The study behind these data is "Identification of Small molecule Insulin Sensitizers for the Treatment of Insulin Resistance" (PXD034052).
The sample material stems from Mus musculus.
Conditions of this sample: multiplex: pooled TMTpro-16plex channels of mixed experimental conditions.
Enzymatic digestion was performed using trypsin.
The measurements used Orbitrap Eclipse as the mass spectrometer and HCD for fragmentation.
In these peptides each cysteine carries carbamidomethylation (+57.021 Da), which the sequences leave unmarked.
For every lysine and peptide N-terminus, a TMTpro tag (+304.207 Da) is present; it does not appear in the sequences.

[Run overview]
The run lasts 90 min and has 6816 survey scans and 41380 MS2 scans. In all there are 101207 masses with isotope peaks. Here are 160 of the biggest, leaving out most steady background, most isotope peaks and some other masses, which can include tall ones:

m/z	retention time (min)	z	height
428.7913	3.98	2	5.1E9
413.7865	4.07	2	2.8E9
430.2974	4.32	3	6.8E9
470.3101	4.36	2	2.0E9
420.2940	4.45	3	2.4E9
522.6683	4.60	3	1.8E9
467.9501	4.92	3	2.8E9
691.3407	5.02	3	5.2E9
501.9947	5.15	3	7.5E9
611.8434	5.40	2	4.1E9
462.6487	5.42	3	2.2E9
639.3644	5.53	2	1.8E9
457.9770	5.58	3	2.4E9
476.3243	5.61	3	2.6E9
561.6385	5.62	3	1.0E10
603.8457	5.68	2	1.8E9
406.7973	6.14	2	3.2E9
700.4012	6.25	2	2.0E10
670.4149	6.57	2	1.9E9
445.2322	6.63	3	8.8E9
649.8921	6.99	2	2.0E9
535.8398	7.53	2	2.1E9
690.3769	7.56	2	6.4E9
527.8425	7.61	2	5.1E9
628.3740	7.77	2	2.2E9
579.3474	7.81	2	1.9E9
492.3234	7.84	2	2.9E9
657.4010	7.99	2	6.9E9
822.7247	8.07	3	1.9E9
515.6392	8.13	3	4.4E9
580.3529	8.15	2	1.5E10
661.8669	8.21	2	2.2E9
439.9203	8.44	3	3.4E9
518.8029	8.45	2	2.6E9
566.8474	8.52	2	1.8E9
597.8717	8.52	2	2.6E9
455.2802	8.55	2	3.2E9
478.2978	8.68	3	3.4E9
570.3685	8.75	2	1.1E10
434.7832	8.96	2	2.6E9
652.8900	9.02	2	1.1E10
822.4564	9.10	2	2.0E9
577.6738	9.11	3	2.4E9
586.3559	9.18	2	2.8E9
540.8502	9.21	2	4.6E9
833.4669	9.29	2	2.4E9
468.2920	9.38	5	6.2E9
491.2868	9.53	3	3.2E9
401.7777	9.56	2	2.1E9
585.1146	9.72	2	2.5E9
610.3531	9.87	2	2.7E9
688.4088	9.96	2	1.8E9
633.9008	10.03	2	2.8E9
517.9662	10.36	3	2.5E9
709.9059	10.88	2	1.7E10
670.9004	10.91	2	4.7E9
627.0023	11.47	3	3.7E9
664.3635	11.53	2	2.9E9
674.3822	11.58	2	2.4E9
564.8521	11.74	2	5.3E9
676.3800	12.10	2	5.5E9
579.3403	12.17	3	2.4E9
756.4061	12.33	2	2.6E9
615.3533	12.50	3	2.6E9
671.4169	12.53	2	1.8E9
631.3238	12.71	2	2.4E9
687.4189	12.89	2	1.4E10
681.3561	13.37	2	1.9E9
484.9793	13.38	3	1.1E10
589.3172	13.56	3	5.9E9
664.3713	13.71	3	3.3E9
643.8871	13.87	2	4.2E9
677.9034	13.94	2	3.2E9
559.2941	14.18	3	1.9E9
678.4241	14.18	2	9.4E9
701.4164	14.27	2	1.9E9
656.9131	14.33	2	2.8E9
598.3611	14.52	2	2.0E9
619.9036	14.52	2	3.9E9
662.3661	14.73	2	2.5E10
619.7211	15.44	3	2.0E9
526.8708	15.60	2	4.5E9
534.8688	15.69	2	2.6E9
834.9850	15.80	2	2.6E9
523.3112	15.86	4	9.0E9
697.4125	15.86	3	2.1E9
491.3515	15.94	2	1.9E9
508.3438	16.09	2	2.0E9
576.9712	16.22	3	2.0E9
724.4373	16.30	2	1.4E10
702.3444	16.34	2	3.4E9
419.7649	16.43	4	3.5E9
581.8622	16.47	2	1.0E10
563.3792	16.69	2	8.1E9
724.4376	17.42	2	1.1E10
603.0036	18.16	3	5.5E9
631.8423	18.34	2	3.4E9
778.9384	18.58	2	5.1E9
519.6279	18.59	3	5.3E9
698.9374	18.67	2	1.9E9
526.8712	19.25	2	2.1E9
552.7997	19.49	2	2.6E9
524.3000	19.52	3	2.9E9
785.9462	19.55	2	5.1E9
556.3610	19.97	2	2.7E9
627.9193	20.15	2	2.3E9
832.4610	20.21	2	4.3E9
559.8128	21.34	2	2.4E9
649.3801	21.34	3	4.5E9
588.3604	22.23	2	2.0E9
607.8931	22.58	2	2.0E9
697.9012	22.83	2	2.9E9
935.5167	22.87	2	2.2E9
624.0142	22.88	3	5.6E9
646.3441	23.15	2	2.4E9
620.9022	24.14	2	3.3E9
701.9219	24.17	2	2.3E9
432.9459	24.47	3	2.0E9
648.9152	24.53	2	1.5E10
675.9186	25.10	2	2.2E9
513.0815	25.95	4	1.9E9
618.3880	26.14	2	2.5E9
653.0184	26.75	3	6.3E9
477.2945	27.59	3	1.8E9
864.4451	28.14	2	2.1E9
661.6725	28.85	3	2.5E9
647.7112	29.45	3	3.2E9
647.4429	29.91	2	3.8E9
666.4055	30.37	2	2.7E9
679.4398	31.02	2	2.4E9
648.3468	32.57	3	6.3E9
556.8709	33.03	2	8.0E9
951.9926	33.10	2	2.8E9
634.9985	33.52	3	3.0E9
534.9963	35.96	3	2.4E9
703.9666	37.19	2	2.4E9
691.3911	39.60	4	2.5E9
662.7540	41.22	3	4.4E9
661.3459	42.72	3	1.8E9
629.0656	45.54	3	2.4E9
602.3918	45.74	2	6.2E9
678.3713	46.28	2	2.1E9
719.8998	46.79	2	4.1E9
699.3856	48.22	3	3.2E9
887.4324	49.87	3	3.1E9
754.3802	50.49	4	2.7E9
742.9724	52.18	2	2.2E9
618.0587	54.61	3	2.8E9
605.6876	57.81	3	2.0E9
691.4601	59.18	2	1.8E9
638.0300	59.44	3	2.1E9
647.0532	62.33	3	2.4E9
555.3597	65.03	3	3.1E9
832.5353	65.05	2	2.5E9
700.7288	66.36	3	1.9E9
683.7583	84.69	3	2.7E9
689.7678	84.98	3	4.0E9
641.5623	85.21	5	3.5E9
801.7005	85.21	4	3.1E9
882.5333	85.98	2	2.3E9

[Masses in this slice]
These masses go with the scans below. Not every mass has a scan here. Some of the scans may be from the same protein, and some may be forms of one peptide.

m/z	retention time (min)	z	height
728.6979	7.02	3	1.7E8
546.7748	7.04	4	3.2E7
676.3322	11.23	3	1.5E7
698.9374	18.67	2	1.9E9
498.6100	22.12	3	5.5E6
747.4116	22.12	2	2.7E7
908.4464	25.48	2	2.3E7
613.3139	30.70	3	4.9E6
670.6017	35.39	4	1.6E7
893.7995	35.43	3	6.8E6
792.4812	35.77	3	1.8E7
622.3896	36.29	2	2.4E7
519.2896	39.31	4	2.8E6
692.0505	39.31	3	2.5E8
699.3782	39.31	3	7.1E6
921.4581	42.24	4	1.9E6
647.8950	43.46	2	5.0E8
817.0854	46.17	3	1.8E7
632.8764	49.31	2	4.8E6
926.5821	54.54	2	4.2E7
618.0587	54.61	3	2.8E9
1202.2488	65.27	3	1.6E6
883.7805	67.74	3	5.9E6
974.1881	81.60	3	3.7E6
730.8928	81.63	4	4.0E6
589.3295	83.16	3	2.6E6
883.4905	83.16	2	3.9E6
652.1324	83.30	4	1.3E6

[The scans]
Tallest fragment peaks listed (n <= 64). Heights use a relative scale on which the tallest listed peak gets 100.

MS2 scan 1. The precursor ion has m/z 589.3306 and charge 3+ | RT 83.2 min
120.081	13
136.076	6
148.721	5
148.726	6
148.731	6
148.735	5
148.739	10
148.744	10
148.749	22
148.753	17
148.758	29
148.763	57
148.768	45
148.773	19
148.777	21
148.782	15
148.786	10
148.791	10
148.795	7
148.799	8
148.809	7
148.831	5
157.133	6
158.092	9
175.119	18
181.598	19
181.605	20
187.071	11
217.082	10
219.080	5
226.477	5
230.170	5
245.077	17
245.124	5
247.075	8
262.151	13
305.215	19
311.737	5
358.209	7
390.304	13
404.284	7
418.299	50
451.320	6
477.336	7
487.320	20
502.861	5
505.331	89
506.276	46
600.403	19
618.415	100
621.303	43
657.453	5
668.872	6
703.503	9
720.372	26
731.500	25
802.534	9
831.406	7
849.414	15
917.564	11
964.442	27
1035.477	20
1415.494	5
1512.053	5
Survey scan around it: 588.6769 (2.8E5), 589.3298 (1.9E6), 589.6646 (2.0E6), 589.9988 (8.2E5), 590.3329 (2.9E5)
Fragment ions: {"y(1)-NH3": 158.092, "y(1)": 175.119, "AD internal": 187.071, "DE-CO internal": 217.082, "DM-CO internal": 219.080, "DE internal": 245.077, "y(2)-NH3": 245.124, "DM internal": 247.075, "y(2)": 262.151, "intact tag": 305.215, "y(3)-NH3": 358.209, "a(1)": 390.304, "b(1)": 418.299, "a(2)": 477.336, "b(2)-H2O": 487.320, "b(2)": 505.331, "y(4)": 506.276, "b(3)-H2O": 600.403, "b(3)": 618.415, "y(5)": 621.303, "a(4)": 703.503, "y(6)": 720.372, "b(4)": 731.500, "b(5)": 802.534, "y(7)-H2O": 831.406, "y(7)": 849.414, "b(6)": 917.564, "y(8)": 964.442, "y(9)": 1035.477}
Possible sequences:
1. LSLLADEVDMLSR 0.99
Protein: Myotubularin-related protein 10 (Mtmr10, Q7TPM9)

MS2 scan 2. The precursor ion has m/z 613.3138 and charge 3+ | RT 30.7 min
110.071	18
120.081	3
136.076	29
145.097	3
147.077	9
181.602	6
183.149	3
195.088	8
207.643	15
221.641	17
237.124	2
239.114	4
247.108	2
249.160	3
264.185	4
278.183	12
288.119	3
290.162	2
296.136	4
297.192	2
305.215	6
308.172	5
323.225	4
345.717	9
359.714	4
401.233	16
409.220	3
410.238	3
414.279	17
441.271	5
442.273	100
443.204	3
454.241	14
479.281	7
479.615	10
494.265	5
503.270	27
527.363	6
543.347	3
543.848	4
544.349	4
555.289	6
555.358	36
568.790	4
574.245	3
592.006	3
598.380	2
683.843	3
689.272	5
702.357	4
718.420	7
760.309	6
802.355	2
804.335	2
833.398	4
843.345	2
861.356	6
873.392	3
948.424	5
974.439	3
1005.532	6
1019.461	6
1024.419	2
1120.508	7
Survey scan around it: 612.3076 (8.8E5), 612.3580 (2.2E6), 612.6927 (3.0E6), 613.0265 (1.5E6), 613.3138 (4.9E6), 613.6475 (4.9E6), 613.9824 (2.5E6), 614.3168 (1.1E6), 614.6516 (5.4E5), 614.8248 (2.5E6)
Fragment ions: {"imm. H": 110.071, "imm. F": 120.081, "imm. Y": 136.076, "y(1)": 147.077, "HG internal": 195.088, "b(1)^2": 221.641, "TH internal": 239.114, "b(2)^2": 278.183, "TAD internal": 288.119, "THG internal": 296.136, "intact tag": 305.215, "HGI internal": 308.172, "b(3)^2": 359.714, "b(4)-H2O^2": 401.233, "THGI internal": 409.220, "b(4)^2": 410.238, "a(1)": 414.279, "b(1)": 442.273, "FTHG internal": 443.204, "y(4)": 454.241, "b(6)-H2O^2": 494.265, "b(6)^2": 503.270, "a(2)": 527.363, "y(5)": 555.289, "b(2)": 555.358, "b(7)^2": 568.790, "b(9)-H2O^2": 683.843, "y(6)": 702.357, "b(3)": 718.420, "y(7)": 833.398, "y(8)": 948.424, "b(6)": 1005.532, "y(9)": 1019.461, "y(10)": 1120.508}
Possible sequences:
1. HLYTADMFTHGIQ 0.99
Protein: Thioredoxin domain-containing protein 5 (Txndc5, Q91W90)

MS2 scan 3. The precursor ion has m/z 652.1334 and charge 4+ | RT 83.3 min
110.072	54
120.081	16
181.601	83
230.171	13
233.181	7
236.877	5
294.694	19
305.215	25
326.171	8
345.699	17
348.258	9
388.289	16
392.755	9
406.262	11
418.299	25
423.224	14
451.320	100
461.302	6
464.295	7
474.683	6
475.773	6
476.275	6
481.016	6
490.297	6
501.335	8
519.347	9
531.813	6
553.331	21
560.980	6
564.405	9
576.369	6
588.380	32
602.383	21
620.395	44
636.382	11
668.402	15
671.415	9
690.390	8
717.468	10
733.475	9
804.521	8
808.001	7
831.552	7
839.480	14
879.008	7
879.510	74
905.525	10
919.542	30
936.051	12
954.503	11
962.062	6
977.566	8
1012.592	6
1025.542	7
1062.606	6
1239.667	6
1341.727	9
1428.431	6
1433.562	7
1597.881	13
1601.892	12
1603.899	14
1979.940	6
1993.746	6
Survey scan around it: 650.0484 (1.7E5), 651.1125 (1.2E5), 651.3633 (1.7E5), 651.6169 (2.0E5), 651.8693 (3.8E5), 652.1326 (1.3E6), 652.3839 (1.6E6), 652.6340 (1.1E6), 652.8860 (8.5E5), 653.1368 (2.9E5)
Fragment ions: {"imm. H": 110.072, "imm. F": 120.081, "y(2)^2": 294.694, "intact tag": 305.215, "PID internal": 326.171, "b(1)": 418.299, "PPID internal": 423.224, "y(1)": 451.320, "RPPI internal": 464.295, "y(9)^3": 476.275, "b(2)-H2O": 501.335, "b(2)": 519.347, "y(2)": 588.380, "b(3)-H2O": 602.383, "b(3)": 620.395, "b(9)^2": 668.402, "y(3)-CH4SO": 671.415, "b(4)": 733.475, "b(5)": 804.521, "b(13)^2": 879.510, "b(6)": 919.542, "b(14)^2": 936.051}
Possible sequences:
1. LTTLADLFRPPIDLM[Oxidation]HK 0.99
Protein: UBX domain-containing protein 7 (Ubxn7, Q6P5G6)

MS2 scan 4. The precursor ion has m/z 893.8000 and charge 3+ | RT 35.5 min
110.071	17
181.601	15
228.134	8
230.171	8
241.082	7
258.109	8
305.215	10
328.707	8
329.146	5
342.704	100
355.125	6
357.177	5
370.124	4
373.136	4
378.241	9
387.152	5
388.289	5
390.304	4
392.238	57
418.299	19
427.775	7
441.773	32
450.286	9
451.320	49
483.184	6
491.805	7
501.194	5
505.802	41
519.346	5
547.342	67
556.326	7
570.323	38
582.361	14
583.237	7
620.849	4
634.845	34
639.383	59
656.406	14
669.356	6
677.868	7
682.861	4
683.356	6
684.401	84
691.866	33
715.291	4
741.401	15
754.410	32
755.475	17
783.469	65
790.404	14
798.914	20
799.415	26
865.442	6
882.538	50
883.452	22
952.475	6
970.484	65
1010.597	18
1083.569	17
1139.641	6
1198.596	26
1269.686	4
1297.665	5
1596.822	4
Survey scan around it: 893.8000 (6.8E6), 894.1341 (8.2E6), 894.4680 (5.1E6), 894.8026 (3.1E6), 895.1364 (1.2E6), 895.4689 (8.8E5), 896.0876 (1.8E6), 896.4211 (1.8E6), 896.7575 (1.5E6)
Fragment ions: {"imm. H": 110.071, "VQ internal": 228.134, "QE internal": 258.109, "intact tag": 305.215, "NVD internal": 329.146, "b(3)^2": 342.704, "EEN-H2O internal": 355.125, "VQE internal": 357.177, "EEN internal": 373.136, "QEE internal": 387.152, "a(1)": 390.304, "b(4)^2": 392.238, "b(1)": 418.299, "b(5)^2": 441.773, "y(1)": 451.320, "QEEN internal": 501.194, "b(6)^2": 505.802, "a(2)": 519.346, "b(2)": 547.342, "b(7)^2": 570.323, "y(2)": 582.361, "b(8)^2": 634.845, "y(3)": 639.383, "a(3)": 656.406, "b(9)-H2O^2": 682.861, "b(9)-NH3^2": 683.356, "b(3)": 684.401, "b(9)^2": 691.866, "b(10)^2": 741.401, "y(4)": 754.410, "a(4)": 755.475, "b(4)": 783.469, "b(11)-NH3^2": 790.404, "b(11)^2": 798.914, "b(11)^2 13C": 799.415, "y(5)-H2O": 865.442, "b(5)": 882.538, "y(5)": 883.452, "y(6)-H2O": 952.475, "y(6)": 970.484, "b(6)": 1010.597, "y(7)": 1083.569, "b(7)": 1139.641, "y(8)": 1198.596, "y(9)": 1297.665, "b(11)": 1596.822}
Possible sequences:
1. LEHVVQEENVDISEDGMK 0.99
Protein: Replication factor C subunit 5 (Rfc5, Q9D0F6)

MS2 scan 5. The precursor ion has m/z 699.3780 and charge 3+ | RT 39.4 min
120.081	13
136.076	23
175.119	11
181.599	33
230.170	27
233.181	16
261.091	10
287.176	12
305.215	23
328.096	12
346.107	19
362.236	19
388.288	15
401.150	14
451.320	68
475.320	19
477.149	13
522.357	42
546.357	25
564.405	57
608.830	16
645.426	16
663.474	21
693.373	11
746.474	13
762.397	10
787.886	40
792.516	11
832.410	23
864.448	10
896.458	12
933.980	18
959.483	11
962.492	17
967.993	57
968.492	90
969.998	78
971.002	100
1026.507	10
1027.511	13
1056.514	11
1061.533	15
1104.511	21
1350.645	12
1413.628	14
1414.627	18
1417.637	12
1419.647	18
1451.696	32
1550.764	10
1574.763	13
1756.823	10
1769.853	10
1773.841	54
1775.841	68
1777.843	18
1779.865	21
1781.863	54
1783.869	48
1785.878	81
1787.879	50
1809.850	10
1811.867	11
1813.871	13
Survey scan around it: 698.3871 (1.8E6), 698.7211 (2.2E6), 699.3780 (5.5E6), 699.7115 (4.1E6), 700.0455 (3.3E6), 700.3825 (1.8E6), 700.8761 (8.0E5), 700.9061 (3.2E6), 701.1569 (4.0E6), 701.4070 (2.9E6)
Fragment ions: {"imm. F": 120.081, "intact tag": 305.215, "b(1)": 362.236, "y(1)": 451.320, "b(2)": 475.320, "y(2)": 522.357, "b(3)": 546.357, "b(4)": 645.426, "precursor-H2O^3": 693.373, "b(5)": 746.474, "y(7)": 1104.511, "y(9)": 1350.645, "y(10)": 1451.696, "y(11)": 1550.764, "b(12)": 1574.763}
Possible sequences:
1. GLAVTFVSDENDAK, carrying a sodium ion in place of a proton (+21.982 Da) at an undetermined site 0.90
Protein: ATP-dependent RNA helicase DDX39A (Ddx39a, Q8VDW0)

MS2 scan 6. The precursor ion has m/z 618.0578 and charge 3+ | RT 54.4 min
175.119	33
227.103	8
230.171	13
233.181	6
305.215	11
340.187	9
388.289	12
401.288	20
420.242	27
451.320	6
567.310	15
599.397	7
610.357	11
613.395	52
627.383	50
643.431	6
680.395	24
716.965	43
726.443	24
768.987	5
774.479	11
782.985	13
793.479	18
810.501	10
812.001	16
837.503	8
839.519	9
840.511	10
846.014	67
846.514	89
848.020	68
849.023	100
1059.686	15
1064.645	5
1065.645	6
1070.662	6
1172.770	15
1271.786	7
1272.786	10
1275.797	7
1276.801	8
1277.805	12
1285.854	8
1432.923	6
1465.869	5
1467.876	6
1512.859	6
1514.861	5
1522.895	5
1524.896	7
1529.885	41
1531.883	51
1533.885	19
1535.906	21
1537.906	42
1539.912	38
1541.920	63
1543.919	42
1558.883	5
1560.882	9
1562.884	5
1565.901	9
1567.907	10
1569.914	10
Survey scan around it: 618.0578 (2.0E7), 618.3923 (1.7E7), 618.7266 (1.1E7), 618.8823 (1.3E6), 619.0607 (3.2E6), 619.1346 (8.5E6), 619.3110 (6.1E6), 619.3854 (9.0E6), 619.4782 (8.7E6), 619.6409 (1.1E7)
Fragment ions: {"y(1)": 175.119, "intact tag": 305.215, "PEL internal": 340.187, "y(3)": 401.288, "b(1)": 420.242, "b(2)": 567.310, "y(5)-NH3": 610.357, "b(5)^2": 613.395, "y(5)": 627.383, "y(8)^2": 643.431, "b(3)": 680.395, "y(9)^2": 716.965, "b(7)^2": 726.443, "b(8)-NH3^2": 774.479, "b(8)^2": 782.985, "b(4)": 793.479, "b(9)^2": 839.519, "y(6)": 1059.686, "y(7)": 1172.770, "y(8)": 1285.854, "y(9)": 1432.923}
Possible sequences:
1. DFLLKPELLR 0.99
Protein: ATP-dependent RNA helicase DDX39A (Ddx39a, Q8VDW0) (or a close relative)

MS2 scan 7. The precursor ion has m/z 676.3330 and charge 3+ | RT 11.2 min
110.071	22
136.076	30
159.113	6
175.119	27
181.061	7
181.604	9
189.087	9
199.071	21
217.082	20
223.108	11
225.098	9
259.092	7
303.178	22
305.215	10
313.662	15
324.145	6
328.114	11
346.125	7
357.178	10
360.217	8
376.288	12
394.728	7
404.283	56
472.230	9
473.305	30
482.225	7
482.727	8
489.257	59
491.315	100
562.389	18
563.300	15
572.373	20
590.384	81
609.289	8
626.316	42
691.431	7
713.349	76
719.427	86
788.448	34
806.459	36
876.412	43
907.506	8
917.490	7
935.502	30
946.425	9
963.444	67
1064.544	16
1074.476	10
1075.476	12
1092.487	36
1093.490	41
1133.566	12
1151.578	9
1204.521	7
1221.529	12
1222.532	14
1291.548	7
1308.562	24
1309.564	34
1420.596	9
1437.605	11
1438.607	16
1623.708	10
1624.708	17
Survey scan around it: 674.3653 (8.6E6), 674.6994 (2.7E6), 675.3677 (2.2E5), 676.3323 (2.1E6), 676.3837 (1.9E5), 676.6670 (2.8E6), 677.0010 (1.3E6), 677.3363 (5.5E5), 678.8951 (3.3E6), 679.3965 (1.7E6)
Fragment ions: {"imm. H": 110.071, "imm. Y": 136.076, "y(1)": 175.119, "ES-CO internal": 189.087, "ES-H2O internal": 199.071, "ES internal": 217.082, "SH internal": 225.098, "EE internal": 259.092, "y(2)": 303.178, "intact tag": 305.215, "y(4)^2": 313.662, "HW internal": 324.145, "ESE-H2O internal": 328.114, "ESE internal": 346.125, "y(5)^2": 357.178, "a(1)": 376.288, "b(1)": 404.283, "y(3)-NH3": 472.230, "b(2)-H2O": 473.305, "y(7)^2": 482.225, "y(7)^2 13C": 482.727, "y(3)": 489.257, "b(2)": 491.315, "a(3)": 562.389, "b(3)-H2O": 572.373, "b(3)": 590.384, "y(4)-NH3": 609.289, "y(4)": 626.316, "a(4)": 691.431, "y(5)": 713.349, "b(4)": 719.427, "b(5)-H2O": 788.448, "b(5)": 806.459, "y(6)": 876.412, "a(6)": 907.506, "b(6)-H2O": 917.490, "b(6)": 935.502, "y(7)-NH3": 946.425, "y(7)": 963.444, "b(7)": 1064.544, "y(8)-H2O": 1074.476, "y(8)-H2O 13C": 1075.476, "y(8)": 1092.487, "y(8) 13C": 1093.490, "b(8)-H2O": 1133.566, "b(8)": 1151.578, "y(9)": 1221.529, "y(9) 13C": 1222.532, "y(10)": 1308.562, "y(10) 13C": 1309.564, "y(11)": 1437.605, "y(11) 13C": 1438.607, "y(13)": 1623.708, "y(13) 13C": 1624.708}
Possible sequences:
1. VSVESEESYSHWQR 0.99
Protein: Sulfite oxidase, mitochondrial (Suox, Q8R086)

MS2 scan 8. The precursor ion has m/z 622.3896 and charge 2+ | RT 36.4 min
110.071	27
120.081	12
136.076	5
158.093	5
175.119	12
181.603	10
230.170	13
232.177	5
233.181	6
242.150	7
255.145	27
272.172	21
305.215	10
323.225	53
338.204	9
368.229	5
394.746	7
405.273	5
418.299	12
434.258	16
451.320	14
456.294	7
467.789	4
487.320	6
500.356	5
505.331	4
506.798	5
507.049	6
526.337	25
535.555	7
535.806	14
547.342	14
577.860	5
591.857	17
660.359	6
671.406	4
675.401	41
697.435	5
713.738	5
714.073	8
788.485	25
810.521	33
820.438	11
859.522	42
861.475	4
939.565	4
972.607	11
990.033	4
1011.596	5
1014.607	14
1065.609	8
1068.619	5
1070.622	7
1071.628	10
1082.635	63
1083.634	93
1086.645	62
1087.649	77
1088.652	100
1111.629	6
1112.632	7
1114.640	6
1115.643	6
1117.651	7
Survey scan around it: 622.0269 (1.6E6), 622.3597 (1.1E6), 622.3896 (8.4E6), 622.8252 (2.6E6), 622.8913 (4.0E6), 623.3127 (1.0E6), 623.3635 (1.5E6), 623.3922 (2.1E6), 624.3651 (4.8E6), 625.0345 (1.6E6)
Fragment ions: {"y(1)-NH3": 158.093, "y(1)": 175.119, "y(2)-NH3": 255.145, "y(2)": 272.172, "intact tag": 305.215, "y(3)-NH3": 368.229, "b(1)": 434.258, "y(4)": 456.294, "b(2)": 547.342, "b(3)": 675.401, "y(6)": 697.435, "b(4)": 788.485, "y(7)": 810.521, "b(5)": 859.522, "b(6)": 972.607}
Possible sequences:
1. ELQLALPR 0.50
2. EIQLAIPR 0.50
Mass alone cannot separate the I and L versions.
Protein: Tumor necrosis factor ligand superfamily member 13B (Tnfsf13b, Q9WU72) (or a close relative)

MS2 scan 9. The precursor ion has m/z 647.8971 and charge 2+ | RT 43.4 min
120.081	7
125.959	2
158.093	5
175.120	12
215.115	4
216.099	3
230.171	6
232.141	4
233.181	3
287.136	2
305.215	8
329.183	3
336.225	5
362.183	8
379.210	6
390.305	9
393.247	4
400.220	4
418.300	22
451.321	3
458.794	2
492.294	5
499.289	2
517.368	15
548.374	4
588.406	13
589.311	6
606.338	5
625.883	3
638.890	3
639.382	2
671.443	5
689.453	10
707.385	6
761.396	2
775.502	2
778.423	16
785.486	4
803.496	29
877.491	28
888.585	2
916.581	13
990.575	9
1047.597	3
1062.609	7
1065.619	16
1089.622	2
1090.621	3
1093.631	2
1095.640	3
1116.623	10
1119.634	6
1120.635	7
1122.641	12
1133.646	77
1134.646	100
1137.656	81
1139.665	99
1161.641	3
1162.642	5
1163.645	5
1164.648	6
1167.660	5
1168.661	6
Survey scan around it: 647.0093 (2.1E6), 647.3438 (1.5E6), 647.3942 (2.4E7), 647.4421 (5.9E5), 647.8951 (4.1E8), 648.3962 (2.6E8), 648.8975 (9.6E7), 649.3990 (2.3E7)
Fragment ions: {"imm. F": 120.081, "y(1)-NH3": 158.093, "y(1)": 175.120, "y(2)-NH3": 215.115, "y(2)": 232.141, "ATN internal": 287.136, "intact tag": 305.215, "TNL internal": 329.183, "y(3)-NH3": 362.183, "y(3)": 379.210, "a(1)": 390.305, "ATNL internal": 400.220, "b(1)": 418.300, "y(4)": 492.294, "b(2)": 517.368, "b(3)": 588.406, "y(5)-NH3": 589.311, "y(5)": 606.338, "precursor-H2O^2": 638.890, "precursor-NH3^2": 639.382, "b(4)-H2O": 671.443, "b(4)": 689.453, "y(6)": 707.385, "y(7)-NH3": 761.396, "a(5)": 775.502, "y(7)": 778.423, "b(5)-H2O": 785.486, "b(5)": 803.496, "y(8)": 877.491, "a(6)": 888.585, "b(6)": 916.581}
Possible sequences:
1. LVATNLFGR 0.99
Protein: ATP-dependent RNA helicase DDX39A (Ddx39a, Q8VDW0) (or a close relative)

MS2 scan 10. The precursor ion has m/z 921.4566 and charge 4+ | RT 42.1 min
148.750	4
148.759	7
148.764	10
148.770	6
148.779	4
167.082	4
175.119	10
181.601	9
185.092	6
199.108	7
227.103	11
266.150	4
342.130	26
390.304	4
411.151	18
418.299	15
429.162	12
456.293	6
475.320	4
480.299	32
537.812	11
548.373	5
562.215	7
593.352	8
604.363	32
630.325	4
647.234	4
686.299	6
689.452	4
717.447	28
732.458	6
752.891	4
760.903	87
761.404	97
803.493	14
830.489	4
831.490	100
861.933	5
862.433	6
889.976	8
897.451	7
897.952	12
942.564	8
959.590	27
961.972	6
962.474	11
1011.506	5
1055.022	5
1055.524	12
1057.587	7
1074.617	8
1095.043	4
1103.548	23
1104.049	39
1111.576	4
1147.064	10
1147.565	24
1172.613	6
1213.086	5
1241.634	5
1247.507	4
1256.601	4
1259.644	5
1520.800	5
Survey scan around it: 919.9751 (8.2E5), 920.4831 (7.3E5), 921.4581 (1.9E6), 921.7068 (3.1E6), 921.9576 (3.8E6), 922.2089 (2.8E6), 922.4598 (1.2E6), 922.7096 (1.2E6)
Fragment ions: {"SP-H2O internal": 167.082, "y(1)": 175.119, "SP internal": 185.092, "PE-CO internal": 199.108, "PE internal": 227.103, "PED internal": 342.130, "a(1)": 390.304, "b(1)": 418.299, "PEDS internal": 429.162, "y(4)": 456.293, "b(2)": 475.320, "y(8)^2": 480.299, "y(9)^2": 537.812, "PYADD internal": 562.215, "y(5)": 593.352, "b(3)": 604.363, "PEDSMS internal": 647.234, "a(4)": 689.452, "b(4)": 717.447, "y(13)^2": 760.903, "y(13)^2 13C": 761.404, "a(5)": 803.493, "b(5)": 831.490, "y(15)^2": 861.933, "y(15)^2 13C": 862.433, "y(16)^2": 897.451, "y(16)^2 13C": 897.952, "y(8)-NH3": 942.564, "y(8)": 959.590, "y(17)^2": 961.972, "y(17)^2 13C": 962.474, "y(18)^2": 1011.506, "y(19)^2": 1055.022, "b(7)": 1057.587, "y(9)": 1074.617, "y(20)-NH3^2": 1095.043, "y(20)^2": 1103.548, "y(20)^2 13C": 1104.049, "y(21)^2": 1147.064, "y(21)^2 13C": 1147.565, "b(8)": 1172.613, "b(9)-H2O": 1241.634, "b(9)": 1259.644, "y(13)": 1520.800}
Possible sequences:
1. IGELNPEDSMSPSVEASDPYADDPIRHPALR 0.99
Protein: Sulfite oxidase, mitochondrial (Suox, Q8R086)

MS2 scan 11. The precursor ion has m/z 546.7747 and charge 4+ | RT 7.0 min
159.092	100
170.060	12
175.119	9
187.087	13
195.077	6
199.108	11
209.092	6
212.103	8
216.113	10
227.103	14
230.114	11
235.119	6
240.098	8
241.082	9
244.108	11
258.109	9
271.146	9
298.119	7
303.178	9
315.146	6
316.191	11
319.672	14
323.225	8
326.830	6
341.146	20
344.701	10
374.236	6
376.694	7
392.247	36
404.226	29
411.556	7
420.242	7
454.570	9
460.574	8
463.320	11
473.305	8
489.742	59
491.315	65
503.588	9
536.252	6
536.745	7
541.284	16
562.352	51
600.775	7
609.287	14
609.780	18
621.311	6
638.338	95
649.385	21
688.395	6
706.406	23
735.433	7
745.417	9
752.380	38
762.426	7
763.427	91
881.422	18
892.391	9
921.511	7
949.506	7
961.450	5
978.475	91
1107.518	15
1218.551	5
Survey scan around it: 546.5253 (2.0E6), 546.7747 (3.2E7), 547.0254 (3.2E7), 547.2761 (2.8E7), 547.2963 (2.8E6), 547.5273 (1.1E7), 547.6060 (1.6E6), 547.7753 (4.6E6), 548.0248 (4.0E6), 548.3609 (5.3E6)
Fragment ions: {"imm. W": 159.092, "y(1)": 175.119, "EP-CO internal": 199.108, "EP-H2O internal": 209.092, "NP internal": 212.103, "GW-CO internal": 216.113, "EP internal": 227.103, "TQ internal": 230.114, "PH internal": 235.119, "QE-H2O internal": 240.098, "GW internal": 244.108, "QE internal": 258.109, "y(4)^2": 271.146, "y(2)": 303.178, "WQ internal": 315.146, "y(5)^2": 319.672, "y(8)^3": 326.830, "PEN internal": 341.146, "y(6)^2": 376.694, "b(1)": 392.247, "y(3)": 404.226, "a(2)": 463.320, "b(2)-H2O": 473.305, "y(8)^2": 489.742, "b(2)": 491.315, "y(4)": 541.284, "b(3)": 562.352, "y(10)-H2O^2": 609.287, "y(10)-NH3^2": 609.780, "y(5)-NH3": 621.311, "y(5)": 638.338, "b(4)": 649.385, "b(5)-H2O": 688.395, "b(5)": 706.406, "a(6)": 735.433, "b(6)-H2O": 745.417, "y(6)": 752.380, "b(6)": 763.427, "y(7)": 881.422, "a(7)": 921.511, "b(7)": 949.506, "y(8)-NH3": 961.450, "y(8)": 978.475, "y(9)": 1107.518, "y(10)-NH3": 1218.551}
Possible sequences:
1. SVASGGWQEPENPHTQR 0.99
Protein: Isoform 2 of Dynactin subunit 4 (Dctn4, Q8CBY8-2) (or a close relative)

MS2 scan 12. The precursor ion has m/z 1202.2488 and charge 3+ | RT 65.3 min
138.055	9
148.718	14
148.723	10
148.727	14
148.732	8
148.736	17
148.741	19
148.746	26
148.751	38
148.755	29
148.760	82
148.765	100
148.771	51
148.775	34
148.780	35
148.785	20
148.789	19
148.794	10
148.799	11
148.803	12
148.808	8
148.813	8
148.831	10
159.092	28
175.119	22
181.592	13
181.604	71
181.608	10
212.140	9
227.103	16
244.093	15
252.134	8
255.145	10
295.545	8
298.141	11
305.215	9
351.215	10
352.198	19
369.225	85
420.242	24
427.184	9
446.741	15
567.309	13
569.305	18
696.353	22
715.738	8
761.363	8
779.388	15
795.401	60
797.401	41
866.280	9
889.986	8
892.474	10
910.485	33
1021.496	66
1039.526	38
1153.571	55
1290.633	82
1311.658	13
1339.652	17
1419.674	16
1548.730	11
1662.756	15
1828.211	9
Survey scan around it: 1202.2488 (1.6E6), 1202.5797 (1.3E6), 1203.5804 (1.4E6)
Fragment ions: {"imm. W": 159.092, "y(1)": 175.119, "EP internal": 227.103, "EN internal": 244.093, "y(2)-NH3": 255.145, "EPA internal": 298.141, "intact tag": 305.215, "y(3)-H2O": 351.215, "y(3)-NH3": 352.198, "y(3)": 369.225, "b(1)": 420.242, "EEPA internal": 427.184, "b(2)": 567.309, "y(5)": 569.305, "b(3)": 696.353, "b(4)-H2O": 779.388, "y(7)": 795.401, "b(4)": 797.401, "b(5)-H2O": 892.474, "b(5)": 910.485, "y(9)": 1021.496, "b(6)": 1039.526, "b(7)": 1153.571, "y(12)": 1290.633, "a(8)": 1311.658, "b(8)": 1339.652, "y(13)": 1419.674, "y(14)": 1548.730, "y(15)": 1662.756}
Possible sequences:
1. DFETLENWM[Oxidation]LQTLNEEPATPEPEAEPPR as its M+1 isotope 0.99
Protein: Thioredoxin domain-containing protein 5 (Txndc5, Q91W90)

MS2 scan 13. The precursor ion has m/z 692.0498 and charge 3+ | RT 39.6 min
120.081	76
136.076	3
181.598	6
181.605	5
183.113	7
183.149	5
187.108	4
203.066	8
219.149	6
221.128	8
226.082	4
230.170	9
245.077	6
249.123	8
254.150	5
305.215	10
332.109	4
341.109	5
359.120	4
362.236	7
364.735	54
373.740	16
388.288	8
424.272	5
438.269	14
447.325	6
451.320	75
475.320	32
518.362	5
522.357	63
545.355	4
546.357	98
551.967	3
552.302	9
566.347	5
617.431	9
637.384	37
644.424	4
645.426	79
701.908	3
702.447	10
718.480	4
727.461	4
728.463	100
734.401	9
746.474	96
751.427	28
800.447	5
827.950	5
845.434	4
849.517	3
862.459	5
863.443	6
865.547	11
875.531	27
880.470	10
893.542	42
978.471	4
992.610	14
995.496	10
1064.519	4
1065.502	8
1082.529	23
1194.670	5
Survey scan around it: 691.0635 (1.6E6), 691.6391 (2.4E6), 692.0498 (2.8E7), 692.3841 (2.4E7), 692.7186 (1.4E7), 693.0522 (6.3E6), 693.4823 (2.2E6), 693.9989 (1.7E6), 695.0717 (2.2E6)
Against scan 5, this peptide measures about 21.98 Da lighter. The peaks in common include scan 5's b(1), b(2), b(3), b(4), b(5), y(1) and y(2). Moved by the same mass: scan 5's y(7) to 1082.529.
Fragment ions: {"imm. F": 120.081, "VS internal": 187.108, "SD internal": 203.066, "TF-CO internal": 221.128, "DE internal": 245.077, "TF internal": 249.123, "intact tag": 305.215, "SDE internal": 332.109, "DEN-H2O internal": 341.109, "DEN internal": 359.120, "b(1)": 362.236, "a(2)": 447.325, "y(1)": 451.320, "b(2)": 475.320, "a(3)": 518.362, "y(2)": 522.357, "b(3)": 546.357, "a(4)": 617.431, "y(3)": 637.384, "b(4)": 645.426, "a(5)": 718.480, "b(5)-H2O": 728.463, "y(4)-NH3": 734.401, "b(5)": 746.474, "y(4)": 751.427, "y(5)-H2O": 862.459, "y(5)-NH3": 863.443, "a(6)": 865.547, "b(6)-H2O": 875.531, "y(5)": 880.470, "b(6)": 893.542, "y(6)-NH3": 978.471, "b(7)": 992.610, "y(6)": 995.496, "y(7)-H2O": 1064.519, "y(7)-NH3": 1065.502, "y(7)": 1082.529, "b(9)": 1194.670}
Possible sequences:
1. GLAVTFVSDENDAK 0.99
Protein: ATP-dependent RNA helicase DDX39A (Ddx39a, Q8VDW0)

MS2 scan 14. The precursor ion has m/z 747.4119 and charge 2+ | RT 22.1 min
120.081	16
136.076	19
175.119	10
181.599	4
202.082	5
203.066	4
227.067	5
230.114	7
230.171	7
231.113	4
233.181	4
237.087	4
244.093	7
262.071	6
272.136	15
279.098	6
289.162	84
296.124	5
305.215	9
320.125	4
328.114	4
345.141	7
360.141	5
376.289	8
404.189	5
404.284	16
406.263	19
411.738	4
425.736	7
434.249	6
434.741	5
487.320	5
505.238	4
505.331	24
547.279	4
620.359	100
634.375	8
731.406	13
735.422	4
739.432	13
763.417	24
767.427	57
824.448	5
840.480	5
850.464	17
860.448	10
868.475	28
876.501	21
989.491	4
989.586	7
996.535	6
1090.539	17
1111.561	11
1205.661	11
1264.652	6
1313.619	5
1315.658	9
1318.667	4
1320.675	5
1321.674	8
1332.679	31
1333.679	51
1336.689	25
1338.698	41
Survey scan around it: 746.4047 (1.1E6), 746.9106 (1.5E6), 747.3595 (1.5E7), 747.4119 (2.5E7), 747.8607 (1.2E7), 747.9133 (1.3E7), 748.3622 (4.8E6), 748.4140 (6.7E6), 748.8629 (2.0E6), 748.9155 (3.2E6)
Fragment ions: {"y(1)": 175.119, "y(2)-NH3": 272.136, "y(2)": 289.162, "intact tag": 305.215, "TEE internal": 360.141, "a(1)": 376.289, "y(3)": 404.189, "b(1)": 404.284, "b(2)-H2O": 487.320, "y(4)": 505.238, "b(2)": 505.331, "b(3)": 634.375, "y(6)": 731.406, "a(4)": 735.422, "b(4)": 763.417, "y(7)": 860.448, "b(5)": 876.501, "y(8)": 989.491, "b(6)": 989.586, "y(9)": 1090.539, "b(8)": 1205.661}
Possible sequences:
1. VTEELLTDNR 0.99
Protein: Signal recognition particle subunit SRP68 (Srp68, Q8BMA6)

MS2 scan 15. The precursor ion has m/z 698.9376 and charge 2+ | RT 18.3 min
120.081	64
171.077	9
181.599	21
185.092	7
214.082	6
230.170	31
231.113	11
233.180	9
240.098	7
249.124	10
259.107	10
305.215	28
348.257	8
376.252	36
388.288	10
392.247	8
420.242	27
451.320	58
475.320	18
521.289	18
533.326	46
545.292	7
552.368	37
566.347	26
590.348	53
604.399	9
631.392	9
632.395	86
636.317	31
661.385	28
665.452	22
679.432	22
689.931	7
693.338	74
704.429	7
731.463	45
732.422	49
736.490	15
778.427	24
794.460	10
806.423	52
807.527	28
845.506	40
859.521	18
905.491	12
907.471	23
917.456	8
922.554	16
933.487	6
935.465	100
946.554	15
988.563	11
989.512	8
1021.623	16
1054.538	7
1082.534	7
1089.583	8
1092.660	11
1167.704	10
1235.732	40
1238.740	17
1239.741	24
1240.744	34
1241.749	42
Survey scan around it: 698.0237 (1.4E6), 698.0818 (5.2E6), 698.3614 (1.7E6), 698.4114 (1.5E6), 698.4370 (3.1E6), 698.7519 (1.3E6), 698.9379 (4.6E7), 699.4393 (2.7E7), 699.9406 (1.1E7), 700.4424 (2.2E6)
Fragment ions: {"intact tag": 305.215, "a(1)": 348.257, "b(1)": 376.252, "y(1)": 451.320, "b(2)": 475.320, "y(2)": 552.368, "b(3)": 590.348, "b(4)": 661.385, "y(3)": 665.452, "precursor-H2O^2": 689.931, "a(5)": 704.429, "b(5)": 732.422, "y(4)": 736.490, "y(5)": 807.527, "b(6)": 845.506, "y(6)": 922.554, "b(7)": 946.554, "y(7)": 1021.623}
Possible sequences:
1. AVDAALTK 0.60
2. AVDALATK 0.10
3. another sequence or form 0.30
Two adjacent residues could be the other way round.

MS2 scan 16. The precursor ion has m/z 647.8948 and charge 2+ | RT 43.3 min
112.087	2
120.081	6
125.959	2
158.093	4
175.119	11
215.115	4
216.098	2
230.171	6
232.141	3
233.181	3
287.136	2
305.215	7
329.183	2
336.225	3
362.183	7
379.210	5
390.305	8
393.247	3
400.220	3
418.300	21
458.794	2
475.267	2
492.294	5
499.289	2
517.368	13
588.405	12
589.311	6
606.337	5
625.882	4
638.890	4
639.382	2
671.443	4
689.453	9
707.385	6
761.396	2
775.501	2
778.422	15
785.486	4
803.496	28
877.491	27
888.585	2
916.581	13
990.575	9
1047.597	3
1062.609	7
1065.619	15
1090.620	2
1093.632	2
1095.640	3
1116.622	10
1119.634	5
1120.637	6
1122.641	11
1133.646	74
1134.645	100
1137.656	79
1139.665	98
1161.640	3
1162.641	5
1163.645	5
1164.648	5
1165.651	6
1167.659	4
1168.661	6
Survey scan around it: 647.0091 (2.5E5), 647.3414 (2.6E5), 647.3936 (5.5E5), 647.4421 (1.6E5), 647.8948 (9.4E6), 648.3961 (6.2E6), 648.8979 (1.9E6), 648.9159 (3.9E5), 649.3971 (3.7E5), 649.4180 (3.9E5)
Same precursor as scan 9 and at about the same time. Recurring here: that scan's y(1), y(2), y(3), y(4), y(5), y(6), y(7) and y(8).
Fragment ions: {"imm. R-NH3": 112.087, "imm. F": 120.081, "y(1)-NH3": 158.093, "y(1)": 175.119, "y(2)-NH3": 215.115, "y(2)": 232.141, "ATN internal": 287.136, "intact tag": 305.215, "TNL internal": 329.183, "y(3)-NH3": 362.183, "y(3)": 379.210, "a(1)": 390.305, "ATNL internal": 400.220, "b(1)": 418.300, "y(4)-NH3": 475.267, "y(4)": 492.294, "b(2)": 517.368, "b(3)": 588.405, "y(5)-NH3": 589.311, "y(5)": 606.337, "precursor-H2O^2": 638.890, "precursor-NH3^2": 639.382, "b(4)-H2O": 671.443, "b(4)": 689.453, "y(6)": 707.385, "y(7)-NH3": 761.396, "a(5)": 775.501, "y(7)": 778.422, "b(5)-H2O": 785.486, "b(5)": 803.496, "y(8)": 877.491, "a(6)": 888.585, "b(6)": 916.581}
Possible sequences:
1. LVATNLFGR 0.99
Protein: ATP-dependent RNA helicase DDX39A (Ddx39a, Q8VDW0) (or a close relative)

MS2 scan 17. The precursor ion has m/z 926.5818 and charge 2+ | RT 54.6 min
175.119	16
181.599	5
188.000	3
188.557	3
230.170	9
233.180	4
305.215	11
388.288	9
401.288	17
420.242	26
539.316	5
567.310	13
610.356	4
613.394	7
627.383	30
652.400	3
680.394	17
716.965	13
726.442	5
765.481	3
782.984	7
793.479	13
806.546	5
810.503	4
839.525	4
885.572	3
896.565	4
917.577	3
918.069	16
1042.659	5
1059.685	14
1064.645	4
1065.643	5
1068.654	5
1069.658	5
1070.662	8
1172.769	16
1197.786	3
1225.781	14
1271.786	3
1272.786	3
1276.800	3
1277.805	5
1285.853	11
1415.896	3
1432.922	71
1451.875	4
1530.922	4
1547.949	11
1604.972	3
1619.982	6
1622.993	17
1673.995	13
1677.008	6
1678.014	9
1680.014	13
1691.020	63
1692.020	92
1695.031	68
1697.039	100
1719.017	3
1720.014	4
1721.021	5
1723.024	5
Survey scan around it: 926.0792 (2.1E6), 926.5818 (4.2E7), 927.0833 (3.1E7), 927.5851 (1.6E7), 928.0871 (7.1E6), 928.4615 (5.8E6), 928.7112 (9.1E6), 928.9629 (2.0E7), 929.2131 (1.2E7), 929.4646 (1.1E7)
Same neutral mass as scan 6, in a different charge state and at about the same time. The peaks in common include scan 6's y(1), y(3), y(5), y(6), y(7), y(8), y(9) and y(9)^2.
Fragment ions: {"y(1)": 175.119, "intact tag": 305.215, "y(3)": 401.288, "b(1)": 420.242, "a(2)": 539.316, "b(2)": 567.310, "y(5)-NH3": 610.356, "b(5)^2": 613.394, "y(5)": 627.383, "a(3)": 652.400, "b(3)": 680.394, "y(9)^2": 716.965, "b(7)^2": 726.442, "a(4)": 765.481, "b(8)^2": 782.984, "b(4)": 793.479, "FLLK internal": 806.546, "b(9)^2": 839.525, "precursor-H2O^2": 917.577, "precursor-NH3^2": 918.069, "y(6)-NH3": 1042.659, "y(6)": 1059.685, "y(7)": 1172.769, "a(5)": 1197.786, "b(5)": 1225.781, "y(8)": 1285.853, "y(9)-NH3": 1415.896, "y(9)": 1432.922, "b(7)": 1451.875}
Possible sequences:
1. DFLLKPELLR 0.99
Protein: ATP-dependent RNA helicase DDX39A (Ddx39a, Q8VDW0) (or a close relative)

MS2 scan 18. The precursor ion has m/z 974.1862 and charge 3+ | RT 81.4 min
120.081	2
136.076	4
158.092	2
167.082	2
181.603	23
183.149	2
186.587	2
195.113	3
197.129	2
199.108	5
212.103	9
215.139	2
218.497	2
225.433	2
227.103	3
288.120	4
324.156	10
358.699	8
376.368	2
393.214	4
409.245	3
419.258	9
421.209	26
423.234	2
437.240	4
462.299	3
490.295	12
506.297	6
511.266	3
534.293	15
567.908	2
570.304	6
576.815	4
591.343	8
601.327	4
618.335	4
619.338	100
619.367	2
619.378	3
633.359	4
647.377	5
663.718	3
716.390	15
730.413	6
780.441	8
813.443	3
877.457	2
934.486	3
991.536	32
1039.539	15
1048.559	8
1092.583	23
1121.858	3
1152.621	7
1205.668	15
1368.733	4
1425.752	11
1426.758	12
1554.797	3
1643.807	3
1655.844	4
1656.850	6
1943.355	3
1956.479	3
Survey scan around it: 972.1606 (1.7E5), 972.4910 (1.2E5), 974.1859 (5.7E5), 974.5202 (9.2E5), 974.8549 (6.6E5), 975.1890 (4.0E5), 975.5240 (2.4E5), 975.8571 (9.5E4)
Fragment ions: {"imm. F": 120.081, "imm. Y": 136.076, "y(1)-NH3": 158.092, "PP internal": 195.113, "LT-H2O internal": 197.129, "TP internal": 199.108, "PN internal": 212.103, "LT internal": 215.139, "EP internal": 227.103, "TEG internal": 288.120, "EPP internal": 324.156, "b(1)": 419.258, "EPPP internal": 421.209, "y(3)": 423.234, "PPEL internal": 437.240, "a(2)": 462.299, "b(2)": 490.295, "PPPEL internal": 534.293, "y(4)": 570.304, "a(3)": 591.343, "b(3)-H2O": 601.327, "b(3)": 619.338, "PPPELL internal": 647.377, "b(4)": 716.390, "y(6)": 780.441, "b(5)": 813.443, "y(7)-NH3": 877.457, "y(8)": 991.536, "b(7)": 1039.539, "y(9)": 1092.583, "b(8)": 1152.621, "y(10)": 1205.668, "y(11)": 1368.733, "y(12)": 1425.752, "y(12) 13C": 1426.758, "y(13)": 1554.797, "y(14)": 1655.844, "y(14) 13C": 1656.850}
Possible sequences:
1. NAEPPPELLTEGYITPNPIFFTR 0.99
Protein: Sulfite oxidase, mitochondrial (Suox, Q8R086)

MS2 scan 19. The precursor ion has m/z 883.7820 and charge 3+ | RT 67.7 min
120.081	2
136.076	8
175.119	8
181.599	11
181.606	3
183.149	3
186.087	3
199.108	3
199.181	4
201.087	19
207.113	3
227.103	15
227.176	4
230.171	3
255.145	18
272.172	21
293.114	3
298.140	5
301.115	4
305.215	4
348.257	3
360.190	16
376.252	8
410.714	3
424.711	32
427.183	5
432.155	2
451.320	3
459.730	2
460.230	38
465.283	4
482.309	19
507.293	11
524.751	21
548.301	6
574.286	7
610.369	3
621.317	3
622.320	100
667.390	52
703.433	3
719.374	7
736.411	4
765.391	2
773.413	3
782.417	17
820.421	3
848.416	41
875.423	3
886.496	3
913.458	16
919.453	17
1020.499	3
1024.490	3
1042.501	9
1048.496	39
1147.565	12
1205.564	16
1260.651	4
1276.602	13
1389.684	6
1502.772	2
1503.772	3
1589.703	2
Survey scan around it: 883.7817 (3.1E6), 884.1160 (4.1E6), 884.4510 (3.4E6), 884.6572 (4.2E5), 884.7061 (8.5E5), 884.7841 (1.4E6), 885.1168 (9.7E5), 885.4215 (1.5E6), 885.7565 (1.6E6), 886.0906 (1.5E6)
Fragment ions: {"imm. Y": 136.076, "y(1)": 175.119, "GQ internal": 186.087, "PE-CO internal": 199.108, "LL-CO internal": 199.181, "EA internal": 201.087, "PE internal": 227.103, "LL internal": 227.176, "y(2)-NH3": 255.145, "y(2)": 272.172, "YE internal": 293.114, "PEA internal": 298.140, "N[Deamidated]GQ internal": 301.115, "intact tag": 305.215, "a(1)": 348.257, "b(1)": 376.252, "PEAE internal": 427.183, "MN[Deamidated]GQ internal": 432.155, "y(4)-NH3": 465.283, "y(4)": 482.309, "b(2)": 507.293, "y(5)": 610.369, "b(3)": 622.320, "y(6)": 667.390, "b(4)": 719.374, "y(7)-NH3": 765.391, "y(7)": 782.417, "a(5)": 820.421, "b(5)": 848.416, "y(8)": 913.458, "b(6)": 919.453, "a(7)": 1020.499, "y(9)-H2O": 1024.490, "y(9)": 1042.501, "b(7)": 1048.496, "b(8)": 1147.565, "y(10)": 1205.564, "b(9)": 1260.651, "y(11)": 1276.602, "y(12)": 1389.684, "y(13)": 1502.772, "y(13) 13C": 1503.772}
Possible sequences:
1. AMDPEAEVLLAYEMN[Deamidated]GQPLPR 0.99
Protein: Sulfite oxidase, mitochondrial (Suox, Q8R086)

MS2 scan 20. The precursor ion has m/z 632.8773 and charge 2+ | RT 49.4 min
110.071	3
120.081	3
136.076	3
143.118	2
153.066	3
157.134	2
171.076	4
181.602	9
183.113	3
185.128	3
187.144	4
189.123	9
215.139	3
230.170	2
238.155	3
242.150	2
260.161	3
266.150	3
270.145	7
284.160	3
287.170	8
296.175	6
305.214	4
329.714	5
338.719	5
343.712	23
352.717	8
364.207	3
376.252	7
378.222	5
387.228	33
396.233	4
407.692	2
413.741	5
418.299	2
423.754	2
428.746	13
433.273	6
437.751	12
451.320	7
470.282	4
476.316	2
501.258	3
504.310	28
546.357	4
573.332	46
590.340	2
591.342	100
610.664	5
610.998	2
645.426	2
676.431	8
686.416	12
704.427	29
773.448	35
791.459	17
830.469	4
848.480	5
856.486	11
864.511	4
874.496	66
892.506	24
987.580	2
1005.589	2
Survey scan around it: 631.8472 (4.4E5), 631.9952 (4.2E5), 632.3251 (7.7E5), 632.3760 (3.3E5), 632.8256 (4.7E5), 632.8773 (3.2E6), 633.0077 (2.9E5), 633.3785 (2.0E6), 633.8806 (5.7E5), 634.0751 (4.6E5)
Fragment ions: {"LA-CO internal": 157.134, "LA internal": 185.128, "TL-CO internal": 187.144, "y(2)": 189.123, "TL internal": 215.139, "y(3)-H2O": 242.150, "y(3)": 260.161, "intact tag": 305.214, "b(1)": 376.252, "b(2)": 433.273, "a(3)": 476.316, "b(3)": 504.310, "b(4)-H2O": 573.332, "b(4)": 591.342, "a(5)": 676.431, "b(5)-H2O": 686.416, "b(5)": 704.427, "b(6)-H2O": 773.448, "b(6)": 791.459, "a(7)": 864.511, "b(7)-H2O": 874.496, "b(7)": 892.506, "b(8)-H2O": 987.580, "b(8)": 1005.589}
Possible sequences:
1. AGASISTLAGL 0.99
Protein: Isoform 2 of Dynactin subunit 4 (Dctn4, Q8CBY8-2) (or a close relative)

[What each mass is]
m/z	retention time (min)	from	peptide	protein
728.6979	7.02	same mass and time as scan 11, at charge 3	SVASGGWQEPENPHTQR	Dctn4 (or a close relative)
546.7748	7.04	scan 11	SVASGGWQEPENPHTQR	Dctn4 (or a close relative)
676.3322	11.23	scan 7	VSVESEESYSHWQR	Suox
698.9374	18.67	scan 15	AVDAALTK (uncertain)	-
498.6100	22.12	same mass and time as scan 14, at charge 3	VTEELLTDNR	Srp68
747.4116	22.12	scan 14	VTEELLTDNR	Srp68
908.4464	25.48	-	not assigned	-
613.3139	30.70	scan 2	HLYTADMFTHGIQ	Txndc5
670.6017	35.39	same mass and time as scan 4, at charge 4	LEHVVQEENVDISEDGMK	Rfc5
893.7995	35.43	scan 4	LEHVVQEENVDISEDGMK	Rfc5
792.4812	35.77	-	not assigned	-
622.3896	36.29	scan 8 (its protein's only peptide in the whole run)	ELQLALPR (I or L uncertain)	Tnfsf13b (or a close relative) (rests on one peptide)
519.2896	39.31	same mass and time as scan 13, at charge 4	GLAVTFVSDENDAK	Ddx39a
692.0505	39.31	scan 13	GLAVTFVSDENDAK	Ddx39a
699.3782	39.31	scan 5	GLAVTFVSDENDAK with a sodium ion in place of a proton (+21.982 Da); the site is not settled	Ddx39a
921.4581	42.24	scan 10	IGELNPEDSMSPSVEASDPYADDPIRHPALR	Suox
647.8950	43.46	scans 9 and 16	LVATNLFGR	Ddx39a (or a close relative)
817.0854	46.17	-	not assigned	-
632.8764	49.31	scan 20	AGASISTLAGL	Dctn4 (or a close relative)
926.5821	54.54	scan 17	DFLLKPELLR	Ddx39a (or a close relative)
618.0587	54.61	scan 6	DFLLKPELLR	Ddx39a (or a close relative)
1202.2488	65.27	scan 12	DFETLENWM[Oxidation]LQTLNEEPATPEPEAEPPR as its M+1 isotope	Txndc5
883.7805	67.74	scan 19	AMDPEAEVLLAYEMN[Deamidated]GQPLPR	Suox
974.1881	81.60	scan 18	NAEPPPELLTEGYITPNPIFFTR	Suox
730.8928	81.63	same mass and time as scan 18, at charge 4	NAEPPPELLTEGYITPNPIFFTR	Suox
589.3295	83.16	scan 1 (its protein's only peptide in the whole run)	LSLLADEVDMLSR	Mtmr10 (rests on one peptide)
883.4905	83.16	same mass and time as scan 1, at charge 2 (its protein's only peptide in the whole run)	LSLLADEVDMLSR	Mtmr10 (rests on one peptide)
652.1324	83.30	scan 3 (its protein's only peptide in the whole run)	LTTLADLFRPPIDLM[Oxidation]HK	Ubxn7 (rests on one peptide)

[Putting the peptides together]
- Scans 2 and 12: 2 peptides of Thioredoxin domain-containing protein 5 (Txndc5, Q91W90). These scans cover residues 50-62 and 142-169 of its 417 residues.
- Scans 5, 6, 9, 13, 16 and 17: 3 peptides of ATP-dependent RNA helicase DDX39A (Ddx39a, Q8VDW0). These scans cover residues 48-57, 340-348 and 384-397 of its 427 residues. 2 of the peptides could also come from a close relative.
- Scans 7, 10, 18 and 19: 4 peptides of Sulfite oxidase, mitochondrial (Suox, Q8R086). These scans cover residues 158-188, 196-218, 340-360 and 385-398 of its 546 residues.
- Scans 11 and 20: 2 peptides of Isoform 2 of Dynactin subunit 4 (Dctn4, Q8CBY8-2). These scans cover residues 127-143 and 193-203 of its 460 residues. Each could also come from a close relative.